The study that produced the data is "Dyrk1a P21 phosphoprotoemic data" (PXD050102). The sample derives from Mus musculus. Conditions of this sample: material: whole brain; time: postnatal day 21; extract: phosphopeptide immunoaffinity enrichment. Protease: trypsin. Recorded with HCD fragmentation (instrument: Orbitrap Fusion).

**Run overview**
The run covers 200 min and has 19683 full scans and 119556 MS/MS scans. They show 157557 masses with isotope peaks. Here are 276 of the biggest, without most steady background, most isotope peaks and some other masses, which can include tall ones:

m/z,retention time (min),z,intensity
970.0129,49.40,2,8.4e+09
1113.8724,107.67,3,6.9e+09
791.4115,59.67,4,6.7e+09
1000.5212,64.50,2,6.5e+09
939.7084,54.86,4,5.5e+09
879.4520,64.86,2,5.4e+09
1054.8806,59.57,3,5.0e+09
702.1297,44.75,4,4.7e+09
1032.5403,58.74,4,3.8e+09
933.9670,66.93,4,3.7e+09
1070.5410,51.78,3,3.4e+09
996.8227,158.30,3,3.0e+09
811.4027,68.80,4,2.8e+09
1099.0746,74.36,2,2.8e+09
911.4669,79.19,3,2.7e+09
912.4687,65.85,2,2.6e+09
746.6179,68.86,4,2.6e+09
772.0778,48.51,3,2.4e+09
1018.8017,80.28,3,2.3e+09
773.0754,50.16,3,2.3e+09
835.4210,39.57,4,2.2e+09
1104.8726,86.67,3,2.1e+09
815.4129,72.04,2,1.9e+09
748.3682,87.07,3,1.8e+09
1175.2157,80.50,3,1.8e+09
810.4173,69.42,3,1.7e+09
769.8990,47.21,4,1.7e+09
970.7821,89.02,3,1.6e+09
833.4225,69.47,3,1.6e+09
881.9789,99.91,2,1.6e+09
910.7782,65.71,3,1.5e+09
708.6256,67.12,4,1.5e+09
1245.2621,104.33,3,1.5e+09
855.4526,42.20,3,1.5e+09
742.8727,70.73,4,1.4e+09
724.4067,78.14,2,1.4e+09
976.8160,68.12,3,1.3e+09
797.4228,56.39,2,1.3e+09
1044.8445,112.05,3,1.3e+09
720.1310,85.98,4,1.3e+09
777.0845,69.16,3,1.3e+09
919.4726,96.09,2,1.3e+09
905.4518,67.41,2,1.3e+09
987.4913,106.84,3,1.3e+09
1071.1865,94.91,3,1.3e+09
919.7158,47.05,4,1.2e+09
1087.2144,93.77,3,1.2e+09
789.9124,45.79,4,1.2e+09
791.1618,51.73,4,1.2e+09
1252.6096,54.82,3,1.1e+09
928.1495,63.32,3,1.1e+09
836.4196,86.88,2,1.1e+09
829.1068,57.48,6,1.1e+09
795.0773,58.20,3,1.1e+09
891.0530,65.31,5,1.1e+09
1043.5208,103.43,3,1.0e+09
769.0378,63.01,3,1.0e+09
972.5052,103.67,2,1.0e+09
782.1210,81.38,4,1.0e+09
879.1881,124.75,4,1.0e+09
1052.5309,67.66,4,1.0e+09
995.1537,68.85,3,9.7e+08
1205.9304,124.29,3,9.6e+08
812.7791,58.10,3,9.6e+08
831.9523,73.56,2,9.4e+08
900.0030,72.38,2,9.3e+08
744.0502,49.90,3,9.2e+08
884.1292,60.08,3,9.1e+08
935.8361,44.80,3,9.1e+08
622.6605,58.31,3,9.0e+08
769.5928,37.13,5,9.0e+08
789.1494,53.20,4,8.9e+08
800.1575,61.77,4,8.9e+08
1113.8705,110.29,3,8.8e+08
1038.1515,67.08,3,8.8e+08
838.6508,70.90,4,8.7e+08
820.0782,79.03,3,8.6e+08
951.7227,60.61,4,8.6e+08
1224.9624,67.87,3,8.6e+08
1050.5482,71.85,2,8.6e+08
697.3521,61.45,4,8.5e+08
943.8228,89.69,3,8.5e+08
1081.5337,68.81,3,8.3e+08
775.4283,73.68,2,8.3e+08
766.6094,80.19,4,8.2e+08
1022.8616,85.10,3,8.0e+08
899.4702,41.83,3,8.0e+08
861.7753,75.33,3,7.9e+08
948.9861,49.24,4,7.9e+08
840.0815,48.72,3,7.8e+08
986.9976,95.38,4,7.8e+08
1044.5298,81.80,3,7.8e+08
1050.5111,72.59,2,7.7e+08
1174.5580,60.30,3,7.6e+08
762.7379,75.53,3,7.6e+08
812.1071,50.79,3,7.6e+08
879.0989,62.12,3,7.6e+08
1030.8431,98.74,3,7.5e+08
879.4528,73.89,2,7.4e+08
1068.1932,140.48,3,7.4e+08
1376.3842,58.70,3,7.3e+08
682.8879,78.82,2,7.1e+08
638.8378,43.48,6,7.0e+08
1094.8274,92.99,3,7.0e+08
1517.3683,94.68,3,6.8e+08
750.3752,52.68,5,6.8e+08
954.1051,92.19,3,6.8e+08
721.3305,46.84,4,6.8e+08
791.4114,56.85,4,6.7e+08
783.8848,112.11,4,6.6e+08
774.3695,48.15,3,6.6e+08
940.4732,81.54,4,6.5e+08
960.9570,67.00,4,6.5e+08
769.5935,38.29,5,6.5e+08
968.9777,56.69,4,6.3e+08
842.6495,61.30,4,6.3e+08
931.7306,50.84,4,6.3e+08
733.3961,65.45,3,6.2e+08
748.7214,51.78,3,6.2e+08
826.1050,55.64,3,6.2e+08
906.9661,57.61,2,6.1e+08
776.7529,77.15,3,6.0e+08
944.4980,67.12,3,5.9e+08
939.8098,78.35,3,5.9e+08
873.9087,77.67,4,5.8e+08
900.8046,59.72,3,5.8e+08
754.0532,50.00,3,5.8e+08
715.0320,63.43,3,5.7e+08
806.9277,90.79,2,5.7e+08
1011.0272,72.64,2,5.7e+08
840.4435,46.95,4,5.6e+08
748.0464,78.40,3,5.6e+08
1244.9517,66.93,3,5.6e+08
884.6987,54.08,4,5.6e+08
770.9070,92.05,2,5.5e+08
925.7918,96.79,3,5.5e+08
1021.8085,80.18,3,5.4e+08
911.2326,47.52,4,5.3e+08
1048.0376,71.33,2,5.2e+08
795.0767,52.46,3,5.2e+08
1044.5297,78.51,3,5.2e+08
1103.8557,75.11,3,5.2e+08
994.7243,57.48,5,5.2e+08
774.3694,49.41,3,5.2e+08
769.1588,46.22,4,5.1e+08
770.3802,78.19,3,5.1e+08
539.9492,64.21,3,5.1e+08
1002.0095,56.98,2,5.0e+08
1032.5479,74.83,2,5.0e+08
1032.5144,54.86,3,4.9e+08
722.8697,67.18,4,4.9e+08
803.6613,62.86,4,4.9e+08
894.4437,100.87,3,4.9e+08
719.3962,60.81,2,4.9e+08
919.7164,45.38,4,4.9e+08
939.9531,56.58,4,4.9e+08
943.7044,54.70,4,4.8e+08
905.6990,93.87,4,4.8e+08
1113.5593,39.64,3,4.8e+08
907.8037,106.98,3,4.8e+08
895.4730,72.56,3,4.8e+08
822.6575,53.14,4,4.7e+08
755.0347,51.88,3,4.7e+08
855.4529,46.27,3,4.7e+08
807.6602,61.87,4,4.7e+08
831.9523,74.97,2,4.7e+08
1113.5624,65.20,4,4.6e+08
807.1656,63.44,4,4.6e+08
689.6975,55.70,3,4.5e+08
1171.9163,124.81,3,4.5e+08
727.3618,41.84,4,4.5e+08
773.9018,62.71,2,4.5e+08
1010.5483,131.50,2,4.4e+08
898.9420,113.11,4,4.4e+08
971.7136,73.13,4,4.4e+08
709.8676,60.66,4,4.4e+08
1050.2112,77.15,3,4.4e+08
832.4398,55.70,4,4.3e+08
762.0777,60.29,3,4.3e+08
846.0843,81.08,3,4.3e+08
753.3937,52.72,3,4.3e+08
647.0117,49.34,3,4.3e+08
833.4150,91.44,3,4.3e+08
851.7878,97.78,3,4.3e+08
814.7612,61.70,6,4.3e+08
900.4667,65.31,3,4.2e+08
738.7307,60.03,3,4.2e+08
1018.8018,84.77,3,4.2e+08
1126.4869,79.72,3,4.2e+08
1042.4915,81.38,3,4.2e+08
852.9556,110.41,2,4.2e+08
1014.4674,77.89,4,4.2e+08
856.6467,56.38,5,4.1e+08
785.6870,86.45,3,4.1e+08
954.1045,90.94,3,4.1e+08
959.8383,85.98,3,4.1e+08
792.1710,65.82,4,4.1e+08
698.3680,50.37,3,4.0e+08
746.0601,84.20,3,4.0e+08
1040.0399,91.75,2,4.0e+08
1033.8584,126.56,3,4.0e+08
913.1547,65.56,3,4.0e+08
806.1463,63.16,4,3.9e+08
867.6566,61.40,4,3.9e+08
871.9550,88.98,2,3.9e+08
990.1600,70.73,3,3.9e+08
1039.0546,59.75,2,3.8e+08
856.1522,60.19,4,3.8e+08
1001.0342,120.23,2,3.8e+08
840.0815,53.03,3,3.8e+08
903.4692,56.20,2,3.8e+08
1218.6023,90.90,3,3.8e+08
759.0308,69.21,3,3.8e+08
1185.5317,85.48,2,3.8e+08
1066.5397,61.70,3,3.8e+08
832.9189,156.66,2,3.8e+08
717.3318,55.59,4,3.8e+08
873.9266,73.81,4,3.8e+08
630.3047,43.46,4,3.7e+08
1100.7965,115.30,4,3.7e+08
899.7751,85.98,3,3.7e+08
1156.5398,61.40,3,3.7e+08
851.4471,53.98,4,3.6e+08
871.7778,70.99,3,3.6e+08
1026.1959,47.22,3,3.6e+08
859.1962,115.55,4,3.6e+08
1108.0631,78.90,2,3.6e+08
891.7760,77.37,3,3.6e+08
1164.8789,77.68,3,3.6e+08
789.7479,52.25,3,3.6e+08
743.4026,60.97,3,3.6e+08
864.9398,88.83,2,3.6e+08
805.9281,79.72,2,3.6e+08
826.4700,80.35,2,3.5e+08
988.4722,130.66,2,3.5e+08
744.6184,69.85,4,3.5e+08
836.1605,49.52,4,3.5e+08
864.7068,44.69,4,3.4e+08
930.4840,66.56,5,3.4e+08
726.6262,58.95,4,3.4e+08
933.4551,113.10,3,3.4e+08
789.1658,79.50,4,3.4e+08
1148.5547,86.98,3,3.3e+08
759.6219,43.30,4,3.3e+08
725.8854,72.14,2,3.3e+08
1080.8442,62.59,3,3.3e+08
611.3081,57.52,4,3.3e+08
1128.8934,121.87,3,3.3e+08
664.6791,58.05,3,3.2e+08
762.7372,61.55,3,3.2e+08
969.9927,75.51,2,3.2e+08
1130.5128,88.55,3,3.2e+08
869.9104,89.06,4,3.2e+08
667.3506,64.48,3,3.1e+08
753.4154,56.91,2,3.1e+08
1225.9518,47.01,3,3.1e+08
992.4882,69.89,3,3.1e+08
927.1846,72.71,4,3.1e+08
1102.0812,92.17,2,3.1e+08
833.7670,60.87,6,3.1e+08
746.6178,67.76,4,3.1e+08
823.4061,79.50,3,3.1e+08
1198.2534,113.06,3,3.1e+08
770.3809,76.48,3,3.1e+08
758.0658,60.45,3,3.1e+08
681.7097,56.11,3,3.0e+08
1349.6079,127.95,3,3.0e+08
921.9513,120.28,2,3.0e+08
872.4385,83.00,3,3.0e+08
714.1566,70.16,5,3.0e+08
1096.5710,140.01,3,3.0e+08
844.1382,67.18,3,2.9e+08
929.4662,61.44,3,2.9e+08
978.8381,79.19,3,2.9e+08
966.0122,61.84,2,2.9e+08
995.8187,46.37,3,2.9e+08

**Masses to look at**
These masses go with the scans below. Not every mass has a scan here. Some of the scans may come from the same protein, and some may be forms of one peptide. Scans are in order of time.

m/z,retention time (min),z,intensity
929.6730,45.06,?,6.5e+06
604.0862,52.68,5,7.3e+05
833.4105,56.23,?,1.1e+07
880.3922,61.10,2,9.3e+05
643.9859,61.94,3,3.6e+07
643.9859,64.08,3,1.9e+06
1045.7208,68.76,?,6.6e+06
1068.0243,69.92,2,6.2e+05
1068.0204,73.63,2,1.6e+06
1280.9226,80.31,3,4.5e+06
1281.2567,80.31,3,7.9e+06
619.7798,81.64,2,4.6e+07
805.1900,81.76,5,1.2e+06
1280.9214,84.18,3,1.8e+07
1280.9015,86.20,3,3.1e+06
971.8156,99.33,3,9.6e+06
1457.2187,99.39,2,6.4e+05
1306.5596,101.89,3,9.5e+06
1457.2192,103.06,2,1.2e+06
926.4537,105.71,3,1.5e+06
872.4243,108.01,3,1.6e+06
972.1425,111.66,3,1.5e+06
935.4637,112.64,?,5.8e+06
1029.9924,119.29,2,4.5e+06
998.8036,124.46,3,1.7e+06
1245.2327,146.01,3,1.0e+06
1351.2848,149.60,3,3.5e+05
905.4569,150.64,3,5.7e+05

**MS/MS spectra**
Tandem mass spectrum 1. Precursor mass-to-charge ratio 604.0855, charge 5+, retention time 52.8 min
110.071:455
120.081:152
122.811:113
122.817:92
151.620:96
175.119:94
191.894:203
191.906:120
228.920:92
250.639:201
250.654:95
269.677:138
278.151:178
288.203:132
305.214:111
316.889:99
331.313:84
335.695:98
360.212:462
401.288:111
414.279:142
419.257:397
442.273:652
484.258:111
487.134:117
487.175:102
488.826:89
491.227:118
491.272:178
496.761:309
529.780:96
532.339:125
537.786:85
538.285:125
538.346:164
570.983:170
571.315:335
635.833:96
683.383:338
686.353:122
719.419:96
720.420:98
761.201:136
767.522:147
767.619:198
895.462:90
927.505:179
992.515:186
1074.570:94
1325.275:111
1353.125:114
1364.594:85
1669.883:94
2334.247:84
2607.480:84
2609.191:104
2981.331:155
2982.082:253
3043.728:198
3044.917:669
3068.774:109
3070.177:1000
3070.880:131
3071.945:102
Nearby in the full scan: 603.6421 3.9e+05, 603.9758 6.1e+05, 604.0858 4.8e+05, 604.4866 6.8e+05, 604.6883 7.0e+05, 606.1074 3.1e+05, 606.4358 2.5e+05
Fragment assignments:
* 175.119 = y1
* 288.203 = y2
* 401.288 = y3
* 538.346 = y4
* 269.677 = y4²⁺
* 927.505 = y8
* 1074.570 = y9
* 537.786 = y9²⁺
* 686.353 = y12²⁺
* 419.257 = b1
* 532.339 = b2
* 529.780 = b8²⁺
* 110.071 = Imm-H
* 120.081 = Imm-F
* 305.214 = intact tag
Peptide: [TMTpro]-NLSSASHGPRS[Phospho]S[Phospho]PAEFSSSQHLLR
Confidence: 0.25
Alternative assignments: [TMTpro]-NLS[Phospho]SASHGPRSS[Phospho]PAEFSSSQHLLR (0.10); [TMTpro]-NLS[Phospho]SAS[Phospho]HGPRSSPAEFSSSQHLLR (0.10); [TMTpro]-NLS[Phospho]S[Phospho]ASHGPRSSPAEFSSSQHLLR (0.10); another sequence or form (0.45)

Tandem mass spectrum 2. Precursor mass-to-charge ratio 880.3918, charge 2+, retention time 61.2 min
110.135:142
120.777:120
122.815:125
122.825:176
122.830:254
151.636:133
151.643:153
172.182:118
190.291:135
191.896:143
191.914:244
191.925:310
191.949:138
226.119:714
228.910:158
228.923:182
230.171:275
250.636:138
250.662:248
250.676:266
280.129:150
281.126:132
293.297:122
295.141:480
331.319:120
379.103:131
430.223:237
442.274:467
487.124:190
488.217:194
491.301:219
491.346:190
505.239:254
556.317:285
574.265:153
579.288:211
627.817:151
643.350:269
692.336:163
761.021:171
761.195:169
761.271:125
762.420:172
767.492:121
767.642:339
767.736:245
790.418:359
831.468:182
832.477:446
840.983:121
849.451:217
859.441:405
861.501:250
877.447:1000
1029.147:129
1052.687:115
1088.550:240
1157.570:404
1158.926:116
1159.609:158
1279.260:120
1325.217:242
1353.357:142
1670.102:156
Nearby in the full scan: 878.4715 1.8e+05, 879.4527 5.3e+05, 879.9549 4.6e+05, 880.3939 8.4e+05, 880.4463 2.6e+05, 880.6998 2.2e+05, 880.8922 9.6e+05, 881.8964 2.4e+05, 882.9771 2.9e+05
Fragment assignments:
* 280.129 = y2
* 505.239 = y4
* 442.274 = b1
* 556.317 = b2
* 643.350 = b3
* 790.418 = b4
* 877.447 = b5
* 1088.550 = b7
* 488.217 = y4-NH3
* 574.265 = y5-H3PO4
* 859.441 = b5-H2O
* 1157.570 = b8-H3PO4
* 579.288 = b8-H3PO4²⁺
* 627.817 = b9-H3PO4²⁺
* 762.420 = a4
* 849.451 = a5
* 379.103 = internal-PNS[Phospho]
Peptide: [TMTpro]-HNSFSPNS[Phospho]PQFN
Confidence: 0.99

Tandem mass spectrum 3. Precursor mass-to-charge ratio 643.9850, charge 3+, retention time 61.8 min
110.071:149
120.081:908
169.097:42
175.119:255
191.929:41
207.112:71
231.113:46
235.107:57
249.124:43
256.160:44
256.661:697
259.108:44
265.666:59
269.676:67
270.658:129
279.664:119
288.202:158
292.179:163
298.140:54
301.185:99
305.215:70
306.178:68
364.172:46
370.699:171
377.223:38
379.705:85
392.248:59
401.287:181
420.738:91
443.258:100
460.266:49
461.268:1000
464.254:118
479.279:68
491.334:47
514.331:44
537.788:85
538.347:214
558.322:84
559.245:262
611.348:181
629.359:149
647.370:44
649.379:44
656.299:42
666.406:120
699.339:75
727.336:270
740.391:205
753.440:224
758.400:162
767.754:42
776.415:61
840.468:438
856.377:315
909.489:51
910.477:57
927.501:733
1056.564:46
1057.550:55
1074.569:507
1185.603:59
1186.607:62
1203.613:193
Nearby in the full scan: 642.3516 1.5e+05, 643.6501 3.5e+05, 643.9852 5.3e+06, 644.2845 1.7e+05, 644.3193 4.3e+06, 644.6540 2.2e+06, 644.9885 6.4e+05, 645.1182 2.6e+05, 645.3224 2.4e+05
Fragment assignments:
* 175.119 = y1
* 288.202 = y2
* 401.287 = y3
* 538.347 = y4
* 269.676 = y4²⁺
* 666.406 = y5
* 753.440 = y6
* 377.223 = y6²⁺
* 840.468 = y7
* 420.738 = y7²⁺
* 927.501 = y8
* 464.254 = y8²⁺
* 1074.569 = y9
* 537.788 = y9²⁺
* 1203.613 = y10
* 392.248 = b1
* 559.245 = b2
* 656.299 = b3
* 727.336 = b4
* 856.377 = b5
* 649.379 = y5-NH3
* 909.489 = y8-H2O
* 910.477 = y8-NH3
* 1056.564 = y9-H2O
* 1057.550 = y9-NH3
* 1185.603 = y10-H2O
* 461.268 = b2-H3PO4
* 558.322 = b3-H3PO4
* 629.359 = b4-H3PO4
* 758.400 = b5-H3PO4
* 699.339 = a4
* 169.097 = internal-PA
* 207.112 = internal-FS-CO
* 235.107 = internal-FS
* 298.140 = internal-PAE
* 110.071 = Imm-H
* 120.081 = Imm-F
* 305.215 = intact tag
* 1186.607 = y10-H2O iso1
Peptide: [TMTpro]-SS[Phospho]PAEFSSSQHLLR
Confidence: 0.98

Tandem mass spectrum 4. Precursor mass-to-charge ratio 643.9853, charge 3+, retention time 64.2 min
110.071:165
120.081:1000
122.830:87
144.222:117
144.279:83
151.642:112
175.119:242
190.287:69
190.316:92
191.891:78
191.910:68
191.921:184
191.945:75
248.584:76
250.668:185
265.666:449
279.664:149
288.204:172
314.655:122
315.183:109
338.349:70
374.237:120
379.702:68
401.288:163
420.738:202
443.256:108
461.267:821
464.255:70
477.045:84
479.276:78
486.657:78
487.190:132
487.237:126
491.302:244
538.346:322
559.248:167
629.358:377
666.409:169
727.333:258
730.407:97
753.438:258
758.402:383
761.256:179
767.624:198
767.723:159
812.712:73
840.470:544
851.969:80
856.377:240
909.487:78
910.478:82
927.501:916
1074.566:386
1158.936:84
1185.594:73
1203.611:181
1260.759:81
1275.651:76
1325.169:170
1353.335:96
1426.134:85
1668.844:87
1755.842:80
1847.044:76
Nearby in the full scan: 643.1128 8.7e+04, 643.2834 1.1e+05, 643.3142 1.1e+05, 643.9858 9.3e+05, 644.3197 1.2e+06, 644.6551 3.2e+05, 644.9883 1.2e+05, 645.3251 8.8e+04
Same precursor as scan 3, but 2 min later. A modification may sit on another residue here, which would move the fragments between the two sites. The peaks in common include scan 3's y5, y6, y7, y7²⁺, y8, y8²⁺, y9 and y10.
Fragment assignments:
* 175.119 = y1
* 288.204 = y2
* 401.288 = y3
* 538.346 = y4
* 666.409 = y5
* 753.438 = y6
* 840.470 = y7
* 420.738 = y7²⁺
* 927.501 = y8
* 464.255 = y8²⁺
* 1074.566 = y9
* 1203.611 = y10
* 559.248 = b2
* 727.333 = b4
* 856.377 = b5
* 1755.842 = b13
* 909.487 = y8-H2O
* 910.478 = y8-NH3
* 1185.594 = y10-H2O
* 461.267 = b2-H3PO4
* 629.358 = b4-H3PO4
* 758.402 = b5-H3PO4
* 110.071 = Imm-H
* 120.081 = Imm-F
Peptide: [TMTpro]-S[Phospho]SPAEFSSSQHLLR
Confidence: 0.60
Alternative assignments: [TMTpro]-SS[Phospho]PAEFSSSQHLLR (0.40)

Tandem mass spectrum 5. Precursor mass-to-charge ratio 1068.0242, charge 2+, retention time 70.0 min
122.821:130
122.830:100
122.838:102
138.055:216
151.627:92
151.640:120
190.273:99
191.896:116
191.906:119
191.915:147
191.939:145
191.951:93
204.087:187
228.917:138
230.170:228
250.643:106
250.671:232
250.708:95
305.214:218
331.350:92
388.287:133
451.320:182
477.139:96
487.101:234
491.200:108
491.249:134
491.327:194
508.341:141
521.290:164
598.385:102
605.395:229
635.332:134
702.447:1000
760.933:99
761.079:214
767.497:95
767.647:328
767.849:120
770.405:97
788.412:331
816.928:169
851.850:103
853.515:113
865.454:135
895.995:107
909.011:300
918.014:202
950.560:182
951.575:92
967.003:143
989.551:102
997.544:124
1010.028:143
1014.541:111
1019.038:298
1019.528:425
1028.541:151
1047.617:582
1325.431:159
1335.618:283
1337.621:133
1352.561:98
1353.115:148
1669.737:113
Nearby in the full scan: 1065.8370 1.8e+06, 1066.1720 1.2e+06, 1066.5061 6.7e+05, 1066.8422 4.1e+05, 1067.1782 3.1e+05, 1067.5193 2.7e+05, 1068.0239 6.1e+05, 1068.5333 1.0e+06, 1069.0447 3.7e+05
Fragment assignments:
* 451.320 = y1
* 508.341 = y2
* 605.395 = y3
* 702.447 = y4
* 989.551 = y7
* 635.332 = b4
* 1669.737 = y13-NH3
* 1335.618 = b11-H3PO4
* 1019.038 = prec-H3PO4²⁺
* 305.214 = intact tag
Peptide: [TMTpro]-GSGES[Phospho]ASWSAEPPGK[TMTpro]
Confidence: 0.75
Alternative assignments: [TMTpro]-GSGESAS[Phospho]WSAEPPGK[TMTpro] (0.15)

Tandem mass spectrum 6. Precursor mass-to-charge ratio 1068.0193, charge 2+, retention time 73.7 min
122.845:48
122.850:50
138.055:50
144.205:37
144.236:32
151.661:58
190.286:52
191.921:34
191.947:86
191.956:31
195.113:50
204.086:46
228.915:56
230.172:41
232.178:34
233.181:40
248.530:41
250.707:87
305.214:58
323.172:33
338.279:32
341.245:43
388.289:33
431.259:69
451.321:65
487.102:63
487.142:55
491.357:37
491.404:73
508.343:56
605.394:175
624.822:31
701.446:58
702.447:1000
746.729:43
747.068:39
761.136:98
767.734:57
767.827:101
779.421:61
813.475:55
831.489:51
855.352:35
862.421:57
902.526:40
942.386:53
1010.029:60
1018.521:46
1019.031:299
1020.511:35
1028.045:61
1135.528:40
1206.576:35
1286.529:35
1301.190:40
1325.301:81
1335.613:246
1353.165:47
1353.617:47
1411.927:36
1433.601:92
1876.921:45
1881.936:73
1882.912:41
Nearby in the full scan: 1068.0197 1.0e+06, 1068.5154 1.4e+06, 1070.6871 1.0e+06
Fragment assignments:
* 451.321 = y1
* 508.343 = y2
* 605.394 = y3
* 702.447 = y4
* 831.489 = y5
* 902.526 = y6
* 1433.601 = b11
* 813.475 = y5-H2O
* 431.259 = b2-H3PO4
* 855.352 = b6-H2O
* 862.421 = b7-H3PO4
* 942.386 = b7-H2O
* 1135.528 = b9-H3PO4
* 1206.576 = b10-H3PO4
* 1286.529 = b10-H2O
* 1335.613 = b11-H3PO4
* 1019.031 = prec-H3PO4²⁺
* 195.113 = internal-PP
* 305.214 = intact tag
Peptide: [TMTpro]-GS[Phospho]GESASWSAEPPGK[TMTpro]
Confidence: 0.60
Alternative assignments: [TMTpro]-GSGES[Phospho]ASWSAEPPGK[TMTpro] (0.35)

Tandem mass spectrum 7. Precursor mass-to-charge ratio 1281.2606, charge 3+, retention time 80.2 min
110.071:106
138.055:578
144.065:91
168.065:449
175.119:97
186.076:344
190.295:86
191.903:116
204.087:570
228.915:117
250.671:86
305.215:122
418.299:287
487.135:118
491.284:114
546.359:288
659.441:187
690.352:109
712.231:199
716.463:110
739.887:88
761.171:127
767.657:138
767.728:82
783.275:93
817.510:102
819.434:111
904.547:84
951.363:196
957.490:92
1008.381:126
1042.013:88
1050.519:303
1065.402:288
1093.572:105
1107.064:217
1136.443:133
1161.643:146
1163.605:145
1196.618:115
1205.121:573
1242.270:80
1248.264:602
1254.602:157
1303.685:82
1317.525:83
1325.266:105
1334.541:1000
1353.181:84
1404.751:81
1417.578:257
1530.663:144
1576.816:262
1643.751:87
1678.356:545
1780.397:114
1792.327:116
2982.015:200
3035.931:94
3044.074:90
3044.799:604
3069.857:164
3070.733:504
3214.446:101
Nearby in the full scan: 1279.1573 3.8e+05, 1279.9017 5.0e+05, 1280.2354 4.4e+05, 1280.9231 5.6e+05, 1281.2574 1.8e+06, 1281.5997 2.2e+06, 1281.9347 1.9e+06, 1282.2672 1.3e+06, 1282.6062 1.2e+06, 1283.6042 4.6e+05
Fragment assignments:
* 175.119 = y1
* 712.231 = y5
* 783.275 = y6
* 951.363 = y8
* 1008.381 = y9
* 1065.402 = y10
* 1136.443 = y11
* 1334.541 = y13
* 418.299 = b1
* 546.359 = b2
* 659.441 = b3
* 716.463 = b4
* 817.510 = b5
* 904.547 = b6
* 1161.643 = b8
* 957.490 = b16²⁺
* 1050.519 = b18²⁺
* 1107.064 = b19²⁺
* 1163.605 = b20²⁺
* 1317.525 = y13-NH3
* 1417.578 = y14-H3PO4
* 1530.663 = y15-H3PO4
* 1643.751 = y16-H3PO4
* 1042.013 = b18-NH3²⁺
* 1205.121 = b21-H3PO4²⁺
* 1248.264 = prec-H3PO4³⁺
* 110.071 = Imm-H
* 305.215 = intact tag
Peptide: [TMTpro]-LQLGTSQEGQGQTGSHGELLT[Phospho]PTAGGPAAGC[Carbamidomethyl]C[Carbamidomethyl]C[Carbamidomethyl]R via the M+1 peak
Confidence: 0.99

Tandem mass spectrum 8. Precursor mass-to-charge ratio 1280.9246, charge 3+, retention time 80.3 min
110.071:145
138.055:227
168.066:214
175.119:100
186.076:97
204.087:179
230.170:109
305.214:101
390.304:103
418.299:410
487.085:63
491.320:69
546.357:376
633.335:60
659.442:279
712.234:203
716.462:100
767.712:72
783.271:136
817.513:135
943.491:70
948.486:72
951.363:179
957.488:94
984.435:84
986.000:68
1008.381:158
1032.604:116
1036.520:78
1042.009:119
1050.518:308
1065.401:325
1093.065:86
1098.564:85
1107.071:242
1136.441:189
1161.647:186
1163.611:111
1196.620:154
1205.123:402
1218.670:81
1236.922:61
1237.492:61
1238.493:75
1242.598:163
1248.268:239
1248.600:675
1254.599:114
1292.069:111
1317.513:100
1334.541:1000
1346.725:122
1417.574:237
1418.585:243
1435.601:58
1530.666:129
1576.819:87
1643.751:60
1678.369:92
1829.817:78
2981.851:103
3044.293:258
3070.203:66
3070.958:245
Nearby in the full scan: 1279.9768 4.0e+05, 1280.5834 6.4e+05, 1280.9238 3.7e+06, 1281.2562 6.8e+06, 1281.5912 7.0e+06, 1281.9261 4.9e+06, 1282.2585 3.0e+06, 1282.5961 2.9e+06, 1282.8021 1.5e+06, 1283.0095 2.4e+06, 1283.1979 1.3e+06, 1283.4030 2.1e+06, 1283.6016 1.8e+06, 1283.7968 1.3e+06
Fragment assignments:
* 175.119 = y1
* 712.234 = y5
* 783.271 = y6
* 951.363 = y8
* 1008.381 = y9
* 1065.401 = y10
* 1136.441 = y11
* 1237.492 = y12
* 1334.541 = y13
* 418.299 = b1
* 546.357 = b2
* 659.442 = b3
* 716.462 = b4
* 817.513 = b5
* 1032.604 = b7
* 1161.647 = b8
* 1218.670 = b9
* 1346.725 = b10
* 957.488 = b16²⁺
* 986.000 = b17²⁺
* 1050.518 = b18²⁺
* 1107.071 = b19²⁺
* 1163.611 = b20²⁺
* 1317.513 = y13-NH3
* 1417.574 = y14-H3PO4
* 1530.666 = y15-H3PO4
* 1643.751 = y16-H3PO4
* 1829.817 = y18-H3PO4
* 948.486 = b16-H2O²⁺
* 1042.009 = b18-NH3²⁺
* 1205.123 = b21-H3PO4²⁺
* 390.304 = a1
* 1248.268 = prec-H3PO4³⁺
* 110.071 = Imm-H
* 305.214 = intact tag
* 1238.493 = y12 iso1
* 1248.600 = prec-H3PO4³⁺ iso1
* 1418.585 = y14-H3PO4 iso1
Peptide: [TMTpro]-LQLGTSQEGQGQTGSHGELLT[Phospho]PTAGGPAAGC[Carbamidomethyl]C[Carbamidomethyl]C[Carbamidomethyl]R
Confidence: 0.99

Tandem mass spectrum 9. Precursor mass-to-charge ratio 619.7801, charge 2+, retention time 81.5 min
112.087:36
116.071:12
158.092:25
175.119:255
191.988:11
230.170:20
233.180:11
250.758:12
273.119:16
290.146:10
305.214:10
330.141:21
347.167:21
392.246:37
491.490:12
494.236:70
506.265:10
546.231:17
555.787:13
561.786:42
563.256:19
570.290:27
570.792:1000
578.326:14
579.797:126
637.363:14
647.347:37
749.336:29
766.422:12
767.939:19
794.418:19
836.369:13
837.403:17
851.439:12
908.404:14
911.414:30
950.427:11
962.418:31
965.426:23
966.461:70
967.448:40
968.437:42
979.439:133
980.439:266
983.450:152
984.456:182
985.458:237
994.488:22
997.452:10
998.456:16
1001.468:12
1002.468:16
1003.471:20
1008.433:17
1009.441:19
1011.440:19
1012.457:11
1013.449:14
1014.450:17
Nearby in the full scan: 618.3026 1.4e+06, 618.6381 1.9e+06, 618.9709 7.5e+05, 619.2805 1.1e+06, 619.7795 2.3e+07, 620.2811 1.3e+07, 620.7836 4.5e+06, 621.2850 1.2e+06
Fragment assignments:
* 175.119 = y1
* 290.146 = y2
* 347.167 = y3
* 494.236 = y4
* 392.246 = b1
* 578.326 = b2
* 158.092 = y1-NH3
* 273.119 = y2-NH3
* 330.141 = y3-NH3
* 563.256 = y5-H3PO4
* 749.336 = y6-H3PO4
* 647.347 = b3-H3PO4
* 794.418 = b4-H3PO4
* 851.439 = b5-H3PO4
* 966.461 = b6-H3PO4
* 570.792 = prec-H3PO4²⁺
* 112.087 = Imm-R-NH3
* 305.214 = intact tag
Peptide: [TMTpro]-SWS[Phospho]FGDR
Confidence: 0.99

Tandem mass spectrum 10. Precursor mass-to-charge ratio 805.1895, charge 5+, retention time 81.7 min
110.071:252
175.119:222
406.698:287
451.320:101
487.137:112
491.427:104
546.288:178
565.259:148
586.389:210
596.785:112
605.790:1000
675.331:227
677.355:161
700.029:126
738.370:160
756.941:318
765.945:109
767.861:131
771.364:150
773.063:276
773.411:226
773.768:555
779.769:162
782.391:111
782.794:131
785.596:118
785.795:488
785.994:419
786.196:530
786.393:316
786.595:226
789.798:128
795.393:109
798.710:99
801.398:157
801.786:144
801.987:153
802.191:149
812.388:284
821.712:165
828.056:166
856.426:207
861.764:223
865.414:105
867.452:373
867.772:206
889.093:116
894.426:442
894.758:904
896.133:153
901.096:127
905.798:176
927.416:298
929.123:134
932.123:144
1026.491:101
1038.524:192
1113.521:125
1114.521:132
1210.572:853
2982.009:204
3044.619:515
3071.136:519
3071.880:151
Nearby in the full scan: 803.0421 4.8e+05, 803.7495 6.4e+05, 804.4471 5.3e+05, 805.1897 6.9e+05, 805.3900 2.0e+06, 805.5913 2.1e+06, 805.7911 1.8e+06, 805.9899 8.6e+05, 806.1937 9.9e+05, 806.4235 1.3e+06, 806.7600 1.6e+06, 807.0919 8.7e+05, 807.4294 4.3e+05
Fragment assignments:
* 175.119 = y1
* 546.288 = y4
* 675.331 = y5
* 812.388 = y6
* 406.698 = y6²⁺
* 927.416 = y7
* 1026.491 = y8
* 1113.521 = y9
* 1210.572 = y10
* 605.790 = y10²⁺
* 856.426 = y15²⁺
* 596.785 = y10-H2O²⁺
* 785.596 = prec-H3PO4⁵⁺
* 801.786 = prec-NH3⁵⁺
* 110.071 = Imm-H
* 785.795 = prec-H3PO4⁵⁺ iso1
* 785.994 = prec-H3PO4⁵⁺ iso2
* 786.196 = prec-H3PO4⁵⁺ iso3
* 801.987 = prec-NH3⁵⁺ iso1
* 802.191 = prec-NH3⁵⁺ iso2
* 1114.521 = y9 iso1
Peptide: [TMTpro]-LEGT[Phospho]PAC[Carbamidomethyl]RPSEAALRDSDTSISIPSVDHEELER
Confidence: 0.85
Alternative assignments: another sequence or form (0.15)

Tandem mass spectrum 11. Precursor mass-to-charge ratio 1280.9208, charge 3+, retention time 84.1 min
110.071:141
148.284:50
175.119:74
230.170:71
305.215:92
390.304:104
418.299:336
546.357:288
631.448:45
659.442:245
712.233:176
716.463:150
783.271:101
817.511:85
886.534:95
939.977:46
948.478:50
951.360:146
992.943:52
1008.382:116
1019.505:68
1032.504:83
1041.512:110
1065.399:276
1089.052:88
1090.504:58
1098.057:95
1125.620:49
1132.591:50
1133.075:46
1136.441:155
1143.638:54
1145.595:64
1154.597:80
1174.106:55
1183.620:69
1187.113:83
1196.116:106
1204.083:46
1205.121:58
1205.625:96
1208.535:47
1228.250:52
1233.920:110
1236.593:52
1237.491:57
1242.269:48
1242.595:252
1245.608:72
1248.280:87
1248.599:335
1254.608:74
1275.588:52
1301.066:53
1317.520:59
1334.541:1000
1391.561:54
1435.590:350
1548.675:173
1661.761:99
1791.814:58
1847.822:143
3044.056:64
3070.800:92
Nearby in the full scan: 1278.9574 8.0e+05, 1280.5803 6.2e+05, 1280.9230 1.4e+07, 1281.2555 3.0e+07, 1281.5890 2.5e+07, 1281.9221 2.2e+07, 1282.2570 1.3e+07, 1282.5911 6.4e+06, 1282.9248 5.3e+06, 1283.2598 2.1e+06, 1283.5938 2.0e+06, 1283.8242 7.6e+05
The same precursor as scan 8, but 4 min later. A modification may sit on another residue here, which would move the fragments between the two sites. The peaks in common include scan 8's y5, y6, y8, y9, y10, y11, y12 and y13.
Fragment assignments:
* 175.119 = y1
* 712.233 = y5
* 783.271 = y6
* 951.360 = y8
* 1008.382 = y9
* 1065.399 = y10
* 1136.441 = y11
* 1237.491 = y12
* 1334.541 = y13
* 1435.590 = y14
* 1548.675 = y15
* 1661.761 = y16
* 1847.822 = y18
* 992.943 = y19²⁺
* 418.299 = b1
* 546.357 = b2
* 659.442 = b3
* 716.463 = b4
* 817.511 = b5
* 1090.504 = b18²⁺
* 1317.520 = y13-NH3
* 886.534 = b6-H3PO4
* 1143.638 = b8-H3PO4
* 948.478 = b16-H3PO4²⁺
* 1041.512 = b18-H3PO4²⁺
* 1098.057 = b19-H3PO4²⁺
* 1154.597 = b20-H3PO4²⁺
* 1205.121 = b21-H3PO4²⁺
* 1245.608 = b21-NH3²⁺
* 390.304 = a1
* 631.448 = a3
* 110.071 = Imm-H
* 305.215 = intact tag
* 1205.625 = b21-H3PO4²⁺ iso1
Peptide: [TMTpro]-LQLGTS[Phospho]QEGQGQTGSHGELLTPTAGGPAAGC[Carbamidomethyl]C[Carbamidomethyl]C[Carbamidomethyl]R
Confidence: 0.95

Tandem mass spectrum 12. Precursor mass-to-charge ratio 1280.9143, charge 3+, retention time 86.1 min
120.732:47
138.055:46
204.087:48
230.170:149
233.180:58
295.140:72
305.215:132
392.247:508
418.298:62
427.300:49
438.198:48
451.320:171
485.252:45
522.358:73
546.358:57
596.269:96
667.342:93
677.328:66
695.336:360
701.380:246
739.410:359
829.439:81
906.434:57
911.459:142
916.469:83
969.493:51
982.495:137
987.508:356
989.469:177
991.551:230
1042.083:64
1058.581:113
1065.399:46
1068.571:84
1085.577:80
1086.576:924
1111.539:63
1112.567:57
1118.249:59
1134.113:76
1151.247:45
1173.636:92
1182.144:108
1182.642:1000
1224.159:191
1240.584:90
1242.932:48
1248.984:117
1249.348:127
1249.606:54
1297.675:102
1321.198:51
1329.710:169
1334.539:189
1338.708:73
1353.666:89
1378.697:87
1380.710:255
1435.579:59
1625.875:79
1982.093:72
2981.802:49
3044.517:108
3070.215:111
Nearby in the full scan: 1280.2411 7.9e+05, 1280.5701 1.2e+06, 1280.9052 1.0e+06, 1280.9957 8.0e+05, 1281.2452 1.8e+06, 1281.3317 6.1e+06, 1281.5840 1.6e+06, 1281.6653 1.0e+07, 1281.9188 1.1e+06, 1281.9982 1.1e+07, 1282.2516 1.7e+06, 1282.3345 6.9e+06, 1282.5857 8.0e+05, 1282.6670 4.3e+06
Fragment assignments:
* 1065.399 = y10
* 1334.539 = y13
* 1435.579 = y14
* 418.298 = b1
* 546.358 = b2
* 1112.567 = b7
* 305.215 = intact tag
Peptide: [TMTpro]-LQLGT[Phospho]SQEGQGQTGSHGELLTPTAGGPAAGC[Carbamidomethyl]C[Carbamidomethyl]C[Carbamidomethyl]R
Confidence: 0.35
Alternative assignments: [TMTpro]-LQLGTS[Phospho]QEGQGQTGSHGELLTPTAGGPAAGC[Carbamidomethyl]C[Carbamidomethyl]C[Carbamidomethyl]R (0.25); another sequence or form (0.40)

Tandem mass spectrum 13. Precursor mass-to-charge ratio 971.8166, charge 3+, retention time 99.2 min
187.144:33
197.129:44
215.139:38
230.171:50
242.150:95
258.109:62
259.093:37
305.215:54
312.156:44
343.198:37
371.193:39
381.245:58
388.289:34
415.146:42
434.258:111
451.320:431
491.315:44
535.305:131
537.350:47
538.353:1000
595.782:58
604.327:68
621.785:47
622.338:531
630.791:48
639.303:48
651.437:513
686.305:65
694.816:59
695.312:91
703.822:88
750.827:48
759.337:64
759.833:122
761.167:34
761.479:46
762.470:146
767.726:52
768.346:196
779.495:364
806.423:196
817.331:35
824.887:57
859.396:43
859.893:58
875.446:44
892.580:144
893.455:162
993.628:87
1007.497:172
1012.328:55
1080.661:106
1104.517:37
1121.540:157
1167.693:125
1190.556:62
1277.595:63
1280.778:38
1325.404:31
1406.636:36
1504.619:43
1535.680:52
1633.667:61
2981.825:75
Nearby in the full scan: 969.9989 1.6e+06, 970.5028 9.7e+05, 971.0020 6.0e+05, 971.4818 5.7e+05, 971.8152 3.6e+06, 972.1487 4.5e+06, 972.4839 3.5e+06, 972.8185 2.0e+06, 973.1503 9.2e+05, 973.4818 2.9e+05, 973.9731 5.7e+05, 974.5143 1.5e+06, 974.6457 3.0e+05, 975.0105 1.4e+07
Fragment assignments:
* 451.320 = y1
* 538.353 = y2
* 651.437 = y3
* 779.495 = y4
* 892.580 = y5
* 993.628 = y6
* 1080.661 = y7
* 1167.693 = y8
* 1280.778 = y9
* 434.258 = b1
* 535.305 = b2
* 622.338 = b3
* 806.423 = b5
* 893.455 = b6
* 1007.497 = b7
* 1121.540 = b8
* 1504.619 = b11
* 1633.667 = b12
* 761.479 = y4-H2O
* 762.470 = y4-NH3
* 381.245 = y4-H2O²⁺
* 604.327 = b3-H2O
* 875.446 = b6-H2O
* 1104.517 = b8-NH3
* 1190.556 = b9-H3PO4
* 1277.595 = b10-H3PO4
* 1406.636 = b11-H3PO4
* 1535.680 = b12-H3PO4
* 187.144 = internal-TL-CO
* 197.129 = internal-TL-H2O
* 215.139 = internal-TL
* 242.150 = internal-LQ
* 259.093 = internal-EE
* 343.198 = internal-TLQ
* 305.215 = intact tag
Peptide: [TMTpro]-ETSPSSNNS[Phospho]SEELSSTLQLSK[TMTpro]
Confidence: 0.90
Alternative assignments: [TMTpro]-ETSPSSNNSS[Phospho]EELSSTLQLSK[TMTpro] (0.10)

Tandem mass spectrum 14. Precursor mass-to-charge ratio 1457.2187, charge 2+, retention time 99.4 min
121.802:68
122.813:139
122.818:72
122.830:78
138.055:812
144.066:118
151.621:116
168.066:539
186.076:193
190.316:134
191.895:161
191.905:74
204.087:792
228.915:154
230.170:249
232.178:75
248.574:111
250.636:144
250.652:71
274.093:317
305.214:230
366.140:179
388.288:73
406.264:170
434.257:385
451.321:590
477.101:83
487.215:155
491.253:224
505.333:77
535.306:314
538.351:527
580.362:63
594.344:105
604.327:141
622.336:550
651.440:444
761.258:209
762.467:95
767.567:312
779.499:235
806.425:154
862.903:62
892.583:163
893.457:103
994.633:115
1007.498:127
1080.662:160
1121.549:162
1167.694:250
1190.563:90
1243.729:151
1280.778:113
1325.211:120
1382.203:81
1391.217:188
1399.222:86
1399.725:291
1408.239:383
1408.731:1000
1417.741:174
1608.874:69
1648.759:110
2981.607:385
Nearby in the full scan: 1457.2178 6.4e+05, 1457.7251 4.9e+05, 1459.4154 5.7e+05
The same neutral mass as scan 13, in a different charge state and at about the same time. The peaks in common include that scan's y1, y2, y3, y4, y5, y7, y8 and y9.
Fragment assignments:
* 451.321 = y1
* 538.351 = y2
* 651.440 = y3
* 779.499 = y4
* 892.583 = y5
* 1080.662 = y7
* 1167.694 = y8
* 1280.778 = y9
* 434.257 = b1
* 535.306 = b2
* 622.336 = b3
* 806.425 = b5
* 893.457 = b6
* 1007.498 = b7
* 1121.549 = b8
* 762.467 = y4-NH3
* 1608.874 = y12-NH3
* 604.327 = b3-H2O
* 1190.563 = b9-H3PO4
* 1648.759 = b13-H3PO4
* 406.264 = a1
* 594.344 = a3
* 1408.239 = prec-H3PO4²⁺
* 305.214 = intact tag
* 1408.731 = prec-H3PO4²⁺ iso1
Peptide: [TMTpro]-ETSPSSNNS[Phospho]SEELSSTLQLSK[TMTpro]
Confidence: 0.60
Alternative assignments: [TMTpro]-ETSPSSNNSS[Phospho]EELSSTLQLSK[TMTpro] (0.35)

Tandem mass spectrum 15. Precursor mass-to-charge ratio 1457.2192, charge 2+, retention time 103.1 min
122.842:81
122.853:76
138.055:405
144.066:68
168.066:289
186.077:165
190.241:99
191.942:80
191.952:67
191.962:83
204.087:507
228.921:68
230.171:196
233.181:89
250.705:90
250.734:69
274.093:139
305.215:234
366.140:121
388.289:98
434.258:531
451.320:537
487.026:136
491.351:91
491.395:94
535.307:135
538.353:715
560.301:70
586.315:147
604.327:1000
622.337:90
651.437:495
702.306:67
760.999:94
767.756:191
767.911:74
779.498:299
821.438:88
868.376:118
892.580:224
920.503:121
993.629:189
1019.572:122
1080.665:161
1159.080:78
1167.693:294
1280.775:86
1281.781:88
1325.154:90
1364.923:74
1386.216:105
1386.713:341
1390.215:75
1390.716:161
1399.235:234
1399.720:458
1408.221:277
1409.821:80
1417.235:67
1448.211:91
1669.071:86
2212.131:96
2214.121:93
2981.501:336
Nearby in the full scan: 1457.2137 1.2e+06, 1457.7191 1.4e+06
Same neutral mass as scan 13, at another charge, but 4 min later. A modification may sit on another residue here, which would move the fragments between the two sites. Recurring here: that scan's y2, y3, y4, y5, y6, y7, y8 and y9.
Fragment assignments:
* 451.320 = y1
* 538.353 = y2
* 651.437 = y3
* 779.498 = y4
* 892.580 = y5
* 993.629 = y6
* 1080.665 = y7
* 1167.693 = y8
* 1280.775 = y9
* 1409.821 = y10
* 2212.131 = y18
* 434.258 = b1
* 535.307 = b2
* 702.306 = b3
* 604.327 = b3-H3PO4
* 868.376 = b5-H2O
* 1408.221 = prec-H3PO4²⁺
* 1448.211 = prec-H2O²⁺
* 305.215 = intact tag
* 1281.781 = y9 iso1
Peptide: [TMTpro]-ETS[Phospho]PSSNNSSEELSSTLQLSK[TMTpro]
Confidence: 0.95

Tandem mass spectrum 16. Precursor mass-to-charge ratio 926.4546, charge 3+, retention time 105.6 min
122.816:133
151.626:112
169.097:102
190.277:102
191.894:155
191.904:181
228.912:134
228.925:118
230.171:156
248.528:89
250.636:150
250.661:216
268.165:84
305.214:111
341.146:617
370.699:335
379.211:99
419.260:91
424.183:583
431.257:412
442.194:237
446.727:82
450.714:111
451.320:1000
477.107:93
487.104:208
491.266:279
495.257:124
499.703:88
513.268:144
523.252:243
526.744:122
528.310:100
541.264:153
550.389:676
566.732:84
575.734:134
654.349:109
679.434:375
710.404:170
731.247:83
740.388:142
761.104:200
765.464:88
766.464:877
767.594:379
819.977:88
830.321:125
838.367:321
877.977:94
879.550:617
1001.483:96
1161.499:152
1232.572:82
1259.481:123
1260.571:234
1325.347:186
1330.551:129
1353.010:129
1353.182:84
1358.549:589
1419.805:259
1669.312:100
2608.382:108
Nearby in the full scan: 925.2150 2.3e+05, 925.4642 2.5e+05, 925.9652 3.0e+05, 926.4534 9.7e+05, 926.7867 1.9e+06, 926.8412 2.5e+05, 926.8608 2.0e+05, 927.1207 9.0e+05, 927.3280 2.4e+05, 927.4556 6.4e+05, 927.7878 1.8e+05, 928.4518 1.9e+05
Fragment assignments:
* 451.320 = y1
* 550.389 = y2
* 679.434 = y3
* 766.464 = y4
* 879.550 = y5
* 1419.805 = y11
* 710.404 = y11²⁺
* 838.367 = b5
* 1259.481 = b8
* 1358.549 = b9
* 431.257 = b2-H3PO4
* 528.310 = b3-H3PO4
* 740.388 = b5-H3PO4
* 1161.499 = b8-H3PO4
* 1260.571 = b9-H3PO4
* 1330.551 = a9
* 169.097 = internal-PA
* 268.165 = internal-VPA
* 341.146 = internal-PAGD
* 442.194 = internal-PAGDT
* 541.264 = internal-PAGDTV
* 731.247 = internal-PPDC[Carbamidomethyl]TC[Carbamidomethyl]
* 305.214 = intact tag
Peptide: [TMTpro]-GS[Phospho]PPDC[Carbamidomethyl]TC[Carbamidomethyl]VPAGDTVISEVK[TMTpro]
Confidence: 0.99

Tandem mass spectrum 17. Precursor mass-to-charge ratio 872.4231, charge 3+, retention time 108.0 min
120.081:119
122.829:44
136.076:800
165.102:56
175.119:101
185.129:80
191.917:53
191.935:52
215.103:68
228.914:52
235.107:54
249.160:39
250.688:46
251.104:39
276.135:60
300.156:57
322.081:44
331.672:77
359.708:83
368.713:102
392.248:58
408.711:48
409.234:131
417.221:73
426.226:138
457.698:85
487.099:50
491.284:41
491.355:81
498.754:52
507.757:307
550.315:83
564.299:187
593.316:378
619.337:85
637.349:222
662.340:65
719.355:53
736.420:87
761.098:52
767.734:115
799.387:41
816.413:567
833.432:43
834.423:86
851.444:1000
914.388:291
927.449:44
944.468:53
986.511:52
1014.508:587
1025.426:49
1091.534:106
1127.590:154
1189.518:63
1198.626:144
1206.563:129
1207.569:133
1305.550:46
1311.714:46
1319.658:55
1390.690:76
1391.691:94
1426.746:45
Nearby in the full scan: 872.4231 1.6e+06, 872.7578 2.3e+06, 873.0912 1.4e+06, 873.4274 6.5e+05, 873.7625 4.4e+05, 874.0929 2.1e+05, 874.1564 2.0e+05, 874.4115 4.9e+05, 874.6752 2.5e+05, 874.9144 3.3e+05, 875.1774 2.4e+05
Fragment assignments:
* 175.119 = y1
* 409.234 = y3
* 593.316 = y5
* 914.388 = y8
* 457.698 = y8²⁺
* 1189.518 = y10
* 392.248 = b1
* 550.315 = b3
* 637.349 = b4
* 736.420 = b5
* 851.444 = b6
* 1014.508 = b7
* 1127.590 = b8
* 1198.626 = b9
* 1311.714 = b10
* 1426.746 = b11
* 662.340 = y6-H3PO4
* 331.672 = y6-H3PO4²⁺
* 719.355 = y7-H3PO4
* 816.413 = y8-H3PO4
* 408.711 = y8-H3PO4²⁺
* 944.468 = y9-H3PO4
* 1025.426 = y9-NH3
* 1091.534 = y10-H3PO4
* 1206.563 = y11-H3PO4
* 1319.658 = y12-H3PO4
* 1390.690 = y13-H3PO4
* 619.337 = b4-H2O
* 833.432 = b6-H2O
* 986.511 = a7
* 185.129 = internal-LA
* 215.103 = internal-VD
* 276.135 = internal-FQ
* 300.156 = internal-ALD
* 322.081 = internal-PGS[Phospho]
* 120.081 = Imm-F
* 136.076 = Imm-Y
* 1207.569 = y11-H3PO4 iso1
* 1391.691 = y13-H3PO4 iso1
Peptide: [TMTpro]-STGSVDYLALDFQPGS[Phospho]PSPHR
Confidence: 0.98

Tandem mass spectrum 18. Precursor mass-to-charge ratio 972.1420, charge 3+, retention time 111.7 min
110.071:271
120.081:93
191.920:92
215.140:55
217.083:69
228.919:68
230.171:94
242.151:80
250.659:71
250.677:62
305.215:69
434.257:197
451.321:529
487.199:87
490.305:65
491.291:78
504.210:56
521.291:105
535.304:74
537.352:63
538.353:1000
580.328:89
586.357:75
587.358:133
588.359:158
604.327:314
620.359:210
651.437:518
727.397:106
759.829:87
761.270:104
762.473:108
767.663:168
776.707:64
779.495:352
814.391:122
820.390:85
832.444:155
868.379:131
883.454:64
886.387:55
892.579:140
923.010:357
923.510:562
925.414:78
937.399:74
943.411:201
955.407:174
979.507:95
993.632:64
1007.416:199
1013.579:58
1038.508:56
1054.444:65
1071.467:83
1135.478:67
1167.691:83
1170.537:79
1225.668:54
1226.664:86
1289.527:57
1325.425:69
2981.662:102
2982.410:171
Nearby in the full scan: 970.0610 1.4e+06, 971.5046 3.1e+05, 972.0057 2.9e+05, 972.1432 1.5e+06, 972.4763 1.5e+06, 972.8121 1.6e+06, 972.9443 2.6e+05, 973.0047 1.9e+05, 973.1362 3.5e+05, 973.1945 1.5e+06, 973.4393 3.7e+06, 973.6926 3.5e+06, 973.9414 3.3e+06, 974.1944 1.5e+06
Fragment assignments:
* 451.321 = y1
* 538.353 = y2
* 651.437 = y3
* 779.495 = y4
* 892.579 = y5
* 993.632 = y6
* 1167.691 = y8
* 434.257 = b1
* 535.304 = b2
* 886.387 = b5
* 1289.527 = b9
* 762.473 = y4-NH3
* 604.327 = b3-H3PO4
* 868.379 = b5-H2O
* 955.407 = b6-H2O
* 215.140 = internal-TL
* 217.083 = internal-SE
* 242.151 = internal-LQ
* 305.215 = intact tag
Peptide: [TMTpro]-ETS[Phospho]PSSNN[Deamidated]SSEELSSTLQLSK[TMTpro]
Confidence: 0.45
Alternative assignments: [TMTpro]-ETS[Phospho]PSSN[Deamidated]NSSEELSSTLQLSK[TMTpro] (0.30); [TMTpro]-ETS[Phospho]PSSNNSSEELSSTLQLSK[TMTpro] via the M+1 peak (0.10)

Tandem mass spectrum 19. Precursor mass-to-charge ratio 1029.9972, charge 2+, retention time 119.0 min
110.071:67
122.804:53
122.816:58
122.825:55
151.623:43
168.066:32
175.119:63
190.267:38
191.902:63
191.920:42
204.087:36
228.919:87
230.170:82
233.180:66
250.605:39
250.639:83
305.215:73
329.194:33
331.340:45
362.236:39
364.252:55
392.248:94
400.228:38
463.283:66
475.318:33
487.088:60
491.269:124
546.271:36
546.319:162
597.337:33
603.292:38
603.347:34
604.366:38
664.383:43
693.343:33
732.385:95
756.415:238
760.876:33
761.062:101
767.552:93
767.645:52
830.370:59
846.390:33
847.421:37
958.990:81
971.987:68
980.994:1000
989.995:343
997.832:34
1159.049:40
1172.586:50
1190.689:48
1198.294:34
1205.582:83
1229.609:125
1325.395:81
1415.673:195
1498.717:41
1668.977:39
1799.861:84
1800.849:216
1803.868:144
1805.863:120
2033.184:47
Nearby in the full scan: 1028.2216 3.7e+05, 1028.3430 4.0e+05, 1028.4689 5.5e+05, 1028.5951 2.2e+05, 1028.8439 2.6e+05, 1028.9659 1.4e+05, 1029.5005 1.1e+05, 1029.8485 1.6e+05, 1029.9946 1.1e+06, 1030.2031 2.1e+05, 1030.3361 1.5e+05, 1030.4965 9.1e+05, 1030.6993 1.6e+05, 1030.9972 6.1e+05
Fragment assignments:
* 175.119 = y1
* 329.194 = y3
* 400.228 = y4
* 756.415 = y7
* 1172.586 = y11
* 1229.609 = y12
* 1415.673 = y14
* 392.248 = b1
* 463.283 = b2
* 830.370 = b5
* 1498.717 = y15-H3PO4
* 546.319 = b3-H3PO4
* 603.347 = b4-H3PO4
* 732.385 = b5-H3PO4
* 1205.582 = b10-H3PO4
* 364.252 = a1
* 980.994 = prec-H3PO4²⁺
* 305.215 = intact tag
Peptide: [TMTpro]-SAT[Phospho]GEGPFGDVAWAGPR
Confidence: 0.90

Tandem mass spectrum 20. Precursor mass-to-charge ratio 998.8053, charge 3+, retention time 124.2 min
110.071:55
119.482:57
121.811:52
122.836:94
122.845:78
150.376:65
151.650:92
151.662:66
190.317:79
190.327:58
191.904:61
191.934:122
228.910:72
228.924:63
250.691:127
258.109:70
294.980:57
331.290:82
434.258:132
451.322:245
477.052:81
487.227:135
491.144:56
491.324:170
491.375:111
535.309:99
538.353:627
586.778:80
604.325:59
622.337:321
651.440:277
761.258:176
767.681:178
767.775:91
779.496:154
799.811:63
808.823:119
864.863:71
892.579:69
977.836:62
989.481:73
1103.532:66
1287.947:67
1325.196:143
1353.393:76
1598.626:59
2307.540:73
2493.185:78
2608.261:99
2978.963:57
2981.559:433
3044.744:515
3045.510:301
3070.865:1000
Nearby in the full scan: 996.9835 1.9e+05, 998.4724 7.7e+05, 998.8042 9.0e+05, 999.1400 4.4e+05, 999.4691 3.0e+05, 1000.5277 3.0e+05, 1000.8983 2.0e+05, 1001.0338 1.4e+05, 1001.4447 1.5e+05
Fragment assignments:
* 451.322 = y1
* 538.353 = y2
* 651.440 = y3
* 779.496 = y4
* 892.579 = y5
* 434.258 = b1
* 535.309 = b2
* 622.337 = b3
* 604.325 = b3-H2O
* 989.481 = b7-H3PO4
* 1103.532 = b8-H3PO4
Peptide: [TMTpro]-ETSPS[Phospho]SNNS[Phospho]SEELSSTLQLSK[TMTpro] via the M+1 peak
Confidence: 0.15
Alternative assignments: [TMTpro]-ETSPS[Phospho]SNNSS[Phospho]EELSSTLQLSK[TMTpro] via the M+1 peak (0.15); [TMTpro]-ETSPS[Phospho]SNNSSEELS[Phospho]STLQLSK[TMTpro] via the M+1 peak (0.10); [TMTpro]-ETSPS[Phospho]SNNSSEELSS[Phospho]TLQLSK[TMTpro] via the M+1 peak (0.10); another sequence or form (0.50)

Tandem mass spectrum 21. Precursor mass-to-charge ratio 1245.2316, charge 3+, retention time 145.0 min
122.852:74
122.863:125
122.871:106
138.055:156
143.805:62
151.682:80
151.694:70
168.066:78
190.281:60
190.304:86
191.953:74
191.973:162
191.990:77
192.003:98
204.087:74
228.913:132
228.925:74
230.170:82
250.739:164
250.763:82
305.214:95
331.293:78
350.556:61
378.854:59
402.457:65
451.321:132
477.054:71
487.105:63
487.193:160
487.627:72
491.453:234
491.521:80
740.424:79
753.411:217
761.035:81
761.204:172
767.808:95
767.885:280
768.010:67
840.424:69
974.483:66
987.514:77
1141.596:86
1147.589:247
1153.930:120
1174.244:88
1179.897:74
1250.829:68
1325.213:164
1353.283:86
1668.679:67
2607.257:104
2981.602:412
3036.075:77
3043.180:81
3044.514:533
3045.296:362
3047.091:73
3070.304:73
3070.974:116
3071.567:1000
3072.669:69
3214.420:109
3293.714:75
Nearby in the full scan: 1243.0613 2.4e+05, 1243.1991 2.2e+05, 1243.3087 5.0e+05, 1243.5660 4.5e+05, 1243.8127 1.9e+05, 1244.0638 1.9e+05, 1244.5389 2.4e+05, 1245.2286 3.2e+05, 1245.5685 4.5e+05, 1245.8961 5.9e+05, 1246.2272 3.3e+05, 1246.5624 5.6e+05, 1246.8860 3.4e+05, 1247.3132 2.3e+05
Fragment assignments: nothing assigned
Peptide: not identified

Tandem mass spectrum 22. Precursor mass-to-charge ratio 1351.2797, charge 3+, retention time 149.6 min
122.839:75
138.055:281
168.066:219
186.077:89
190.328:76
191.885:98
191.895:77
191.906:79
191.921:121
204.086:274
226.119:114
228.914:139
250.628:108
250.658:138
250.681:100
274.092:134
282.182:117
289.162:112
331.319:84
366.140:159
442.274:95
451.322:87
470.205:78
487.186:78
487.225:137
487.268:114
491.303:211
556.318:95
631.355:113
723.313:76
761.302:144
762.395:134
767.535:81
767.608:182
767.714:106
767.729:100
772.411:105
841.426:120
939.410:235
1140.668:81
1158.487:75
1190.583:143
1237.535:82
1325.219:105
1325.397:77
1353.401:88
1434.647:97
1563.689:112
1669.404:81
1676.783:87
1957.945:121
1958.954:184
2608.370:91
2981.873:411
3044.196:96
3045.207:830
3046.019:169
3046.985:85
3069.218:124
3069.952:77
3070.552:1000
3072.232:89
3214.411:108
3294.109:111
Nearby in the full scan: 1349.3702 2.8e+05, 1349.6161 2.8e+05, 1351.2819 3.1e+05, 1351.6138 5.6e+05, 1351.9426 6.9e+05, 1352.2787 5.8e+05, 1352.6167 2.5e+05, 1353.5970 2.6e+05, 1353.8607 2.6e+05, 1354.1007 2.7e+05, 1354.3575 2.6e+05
Fragment assignments:
* 289.162 = y2
* 631.355 = y5
* 762.395 = y6
* 1190.583 = y9
* 1434.647 = y11
* 1563.689 = y12
* 1676.783 = y13
* 1957.945 = y16
* 442.274 = b1
* 556.318 = b2
* 723.313 = b3
* 772.411 = b4-H3PO4
* 939.410 = b5-H3PO4
* 470.205 = b5-H3PO4²⁺
* 1237.535 = b8-H3PO4
* 1958.954 = y16 iso1
Peptide: [TMTpro]-HNS[Phospho]FS[Phospho]PNSPQFNVSSPALLEEDNQWMTQINR
Confidence: 0.85
Alternative assignments: another sequence or form (0.15)

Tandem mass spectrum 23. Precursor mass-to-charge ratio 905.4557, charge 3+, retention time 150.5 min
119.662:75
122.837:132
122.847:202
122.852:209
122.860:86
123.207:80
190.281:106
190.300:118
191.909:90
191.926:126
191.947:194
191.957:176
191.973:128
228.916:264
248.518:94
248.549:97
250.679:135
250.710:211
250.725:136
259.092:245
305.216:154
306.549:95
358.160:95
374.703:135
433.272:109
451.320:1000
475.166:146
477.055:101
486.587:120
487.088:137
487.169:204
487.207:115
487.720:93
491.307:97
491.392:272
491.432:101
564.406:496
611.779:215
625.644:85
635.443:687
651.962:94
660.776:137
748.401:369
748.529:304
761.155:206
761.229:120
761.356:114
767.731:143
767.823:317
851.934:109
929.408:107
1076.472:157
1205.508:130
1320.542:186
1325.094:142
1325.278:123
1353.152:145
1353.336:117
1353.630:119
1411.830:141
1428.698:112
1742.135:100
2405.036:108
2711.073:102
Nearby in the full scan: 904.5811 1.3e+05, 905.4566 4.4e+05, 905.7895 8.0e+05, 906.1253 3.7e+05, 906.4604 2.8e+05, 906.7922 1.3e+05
Fragment assignments:
* 451.320 = y1
* 564.406 = y2
* 635.443 = y3
* 748.529 = y4
* 433.272 = b1
* 1076.472 = b6
* 1205.508 = b7
* 1320.542 = b8
* 748.401 = b4-H3PO4
* 929.408 = b5-H2O
* 358.160 = internal-EDL
* 475.166 = internal-TEED
* 487.207 = internal-EEDL
* 305.216 = intact tag
Peptide: [TMTpro]-QM[Oxidation]S[Phospho]VTEEDLEEFQLALK[TMTpro]
Confidence: 0.99

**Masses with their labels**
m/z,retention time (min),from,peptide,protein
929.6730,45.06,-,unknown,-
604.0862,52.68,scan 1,[TMTpro]-NLSSASHGPRS[Phospho]S[Phospho]PAEFSSSQHLLR (only a guess),"Gab2, if the peptide is right"
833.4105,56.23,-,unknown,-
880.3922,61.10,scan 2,[TMTpro]-HNSFSPNS[Phospho]PQFN,Necab1
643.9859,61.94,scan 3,[TMTpro]-SS[Phospho]PAEFSSSQHLLR,Gab2
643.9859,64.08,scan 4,[TMTpro]-S[Phospho]SPAEFSSSQHLLR (site uncertain),Gab2
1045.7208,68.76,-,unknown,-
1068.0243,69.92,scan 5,[TMTpro]-GSGES[Phospho]ASWSAEPPGK[TMTpro] (site uncertain),Gab2
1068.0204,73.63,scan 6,[TMTpro]-GS[Phospho]GESASWSAEPPGK[TMTpro] (site uncertain),Gab2
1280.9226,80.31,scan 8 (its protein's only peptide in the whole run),[TMTpro]-LQLGTSQEGQGQTGSHGELLT[Phospho]PTAGGPAAGC[Carbamidomethyl]C[Carbamidomethyl]C[Carbamidomethyl]R,Camk1 (rests on one peptide)
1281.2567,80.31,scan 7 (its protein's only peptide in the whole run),[TMTpro]-LQLGTSQEGQGQTGSHGELLT[Phospho]PTAGGPAAGC[Carbamidomethyl]C[Carbamidomethyl]C[Carbamidomethyl]R via the M+1 peak,Camk1 (rests on one peptide)
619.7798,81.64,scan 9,[TMTpro]-SWS[Phospho]FGDR,Kcnq2 (or a close relative)
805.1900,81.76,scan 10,[TMTpro]-LEGT[Phospho]PAC[Carbamidomethyl]RPSEAALRDSDTSISIPSVDHEELER,Kcnq2 (or a close relative)
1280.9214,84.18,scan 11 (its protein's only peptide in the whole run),[TMTpro]-LQLGTS[Phospho]QEGQGQTGSHGELLTPTAGGPAAGC[Carbamidomethyl]C[Carbamidomethyl]C[Carbamidomethyl]R,Camk1 (rests on one peptide)
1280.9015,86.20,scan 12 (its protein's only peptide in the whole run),[TMTpro]-LQLGT[Phospho]SQEGQGQTGSHGELLTPTAGGPAAGC[Carbamidomethyl]C[Carbamidomethyl]C[Carbamidomethyl]R (only a guess),"Camk1, if the peptide is right (rests on one peptide)"
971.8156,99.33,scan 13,[TMTpro]-ETSPSSNNS[Phospho]SEELSSTLQLSK[TMTpro] (site uncertain),Necab1
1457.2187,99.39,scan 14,[TMTpro]-ETSPSSNNS[Phospho]SEELSSTLQLSK[TMTpro] (site uncertain),Necab1
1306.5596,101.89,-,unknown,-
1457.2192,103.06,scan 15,[TMTpro]-ETS[Phospho]PSSNNSSEELSSTLQLSK[TMTpro],Necab1
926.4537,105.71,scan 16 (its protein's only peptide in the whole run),[TMTpro]-GS[Phospho]PPDC[Carbamidomethyl]TC[Carbamidomethyl]VPAGDTVISEVK[TMTpro],Macf1 (rests on one peptide)
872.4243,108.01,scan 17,[TMTpro]-STGSVDYLALDFQPGS[Phospho]PSPHR,Gab2
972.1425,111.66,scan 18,[TMTpro]-ETS[Phospho]PSSNN[Deamidated]SSEELSSTLQLSK[TMTpro] (uncertain),Necab1
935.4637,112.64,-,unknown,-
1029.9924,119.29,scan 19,[TMTpro]-SAT[Phospho]GEGPFGDVAWAGPR,Kcnq2 (or a close relative)
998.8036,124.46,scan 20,[TMTpro]-ETSPS[Phospho]SNNS[Phospho]SEELSSTLQLSK[TMTpro] via the M+1 peak (only a guess),"Necab1, if the peptide is right"
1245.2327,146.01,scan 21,unknown,-
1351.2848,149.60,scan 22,[TMTpro]-HNS[Phospho]FS[Phospho]PNSPQFNVSSPALLEEDNQWMTQINR,Necab1
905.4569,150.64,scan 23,[TMTpro]-QM[Oxidation]S[Phospho]VTEEDLEEFQLALK[TMTpro],Necab1

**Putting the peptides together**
- Scans 2, 13, 14, 15, 18, 22 and 23: 4 peptides of N-terminal EF-hand calcium-binding protein 1 (Necab1, Q8BG18). These scans cover residues 6-26, 190-220 and 257-273 of its 352 residues. Scan 20 may belong here too.
- Scans 3, 4, 5, 6 and 17: 3 peptides of GRB2-associated-binding protein 2 (Gab2, Q9Z1S8). These scans cover residues 142-155, 412-426 and 597-617 of its 665 residues. Scan 1 may belong here too.
- Scans 9, 10 and 19: 3 peptides of Isoform 12 of Potassium voltage-gated channel subfamily KQT member 2 (Kcnq2, Q9Z351-12). These scans cover residues 483-489, 766-798 and 853-869 of its 870 residues. Each could also come from a close relative.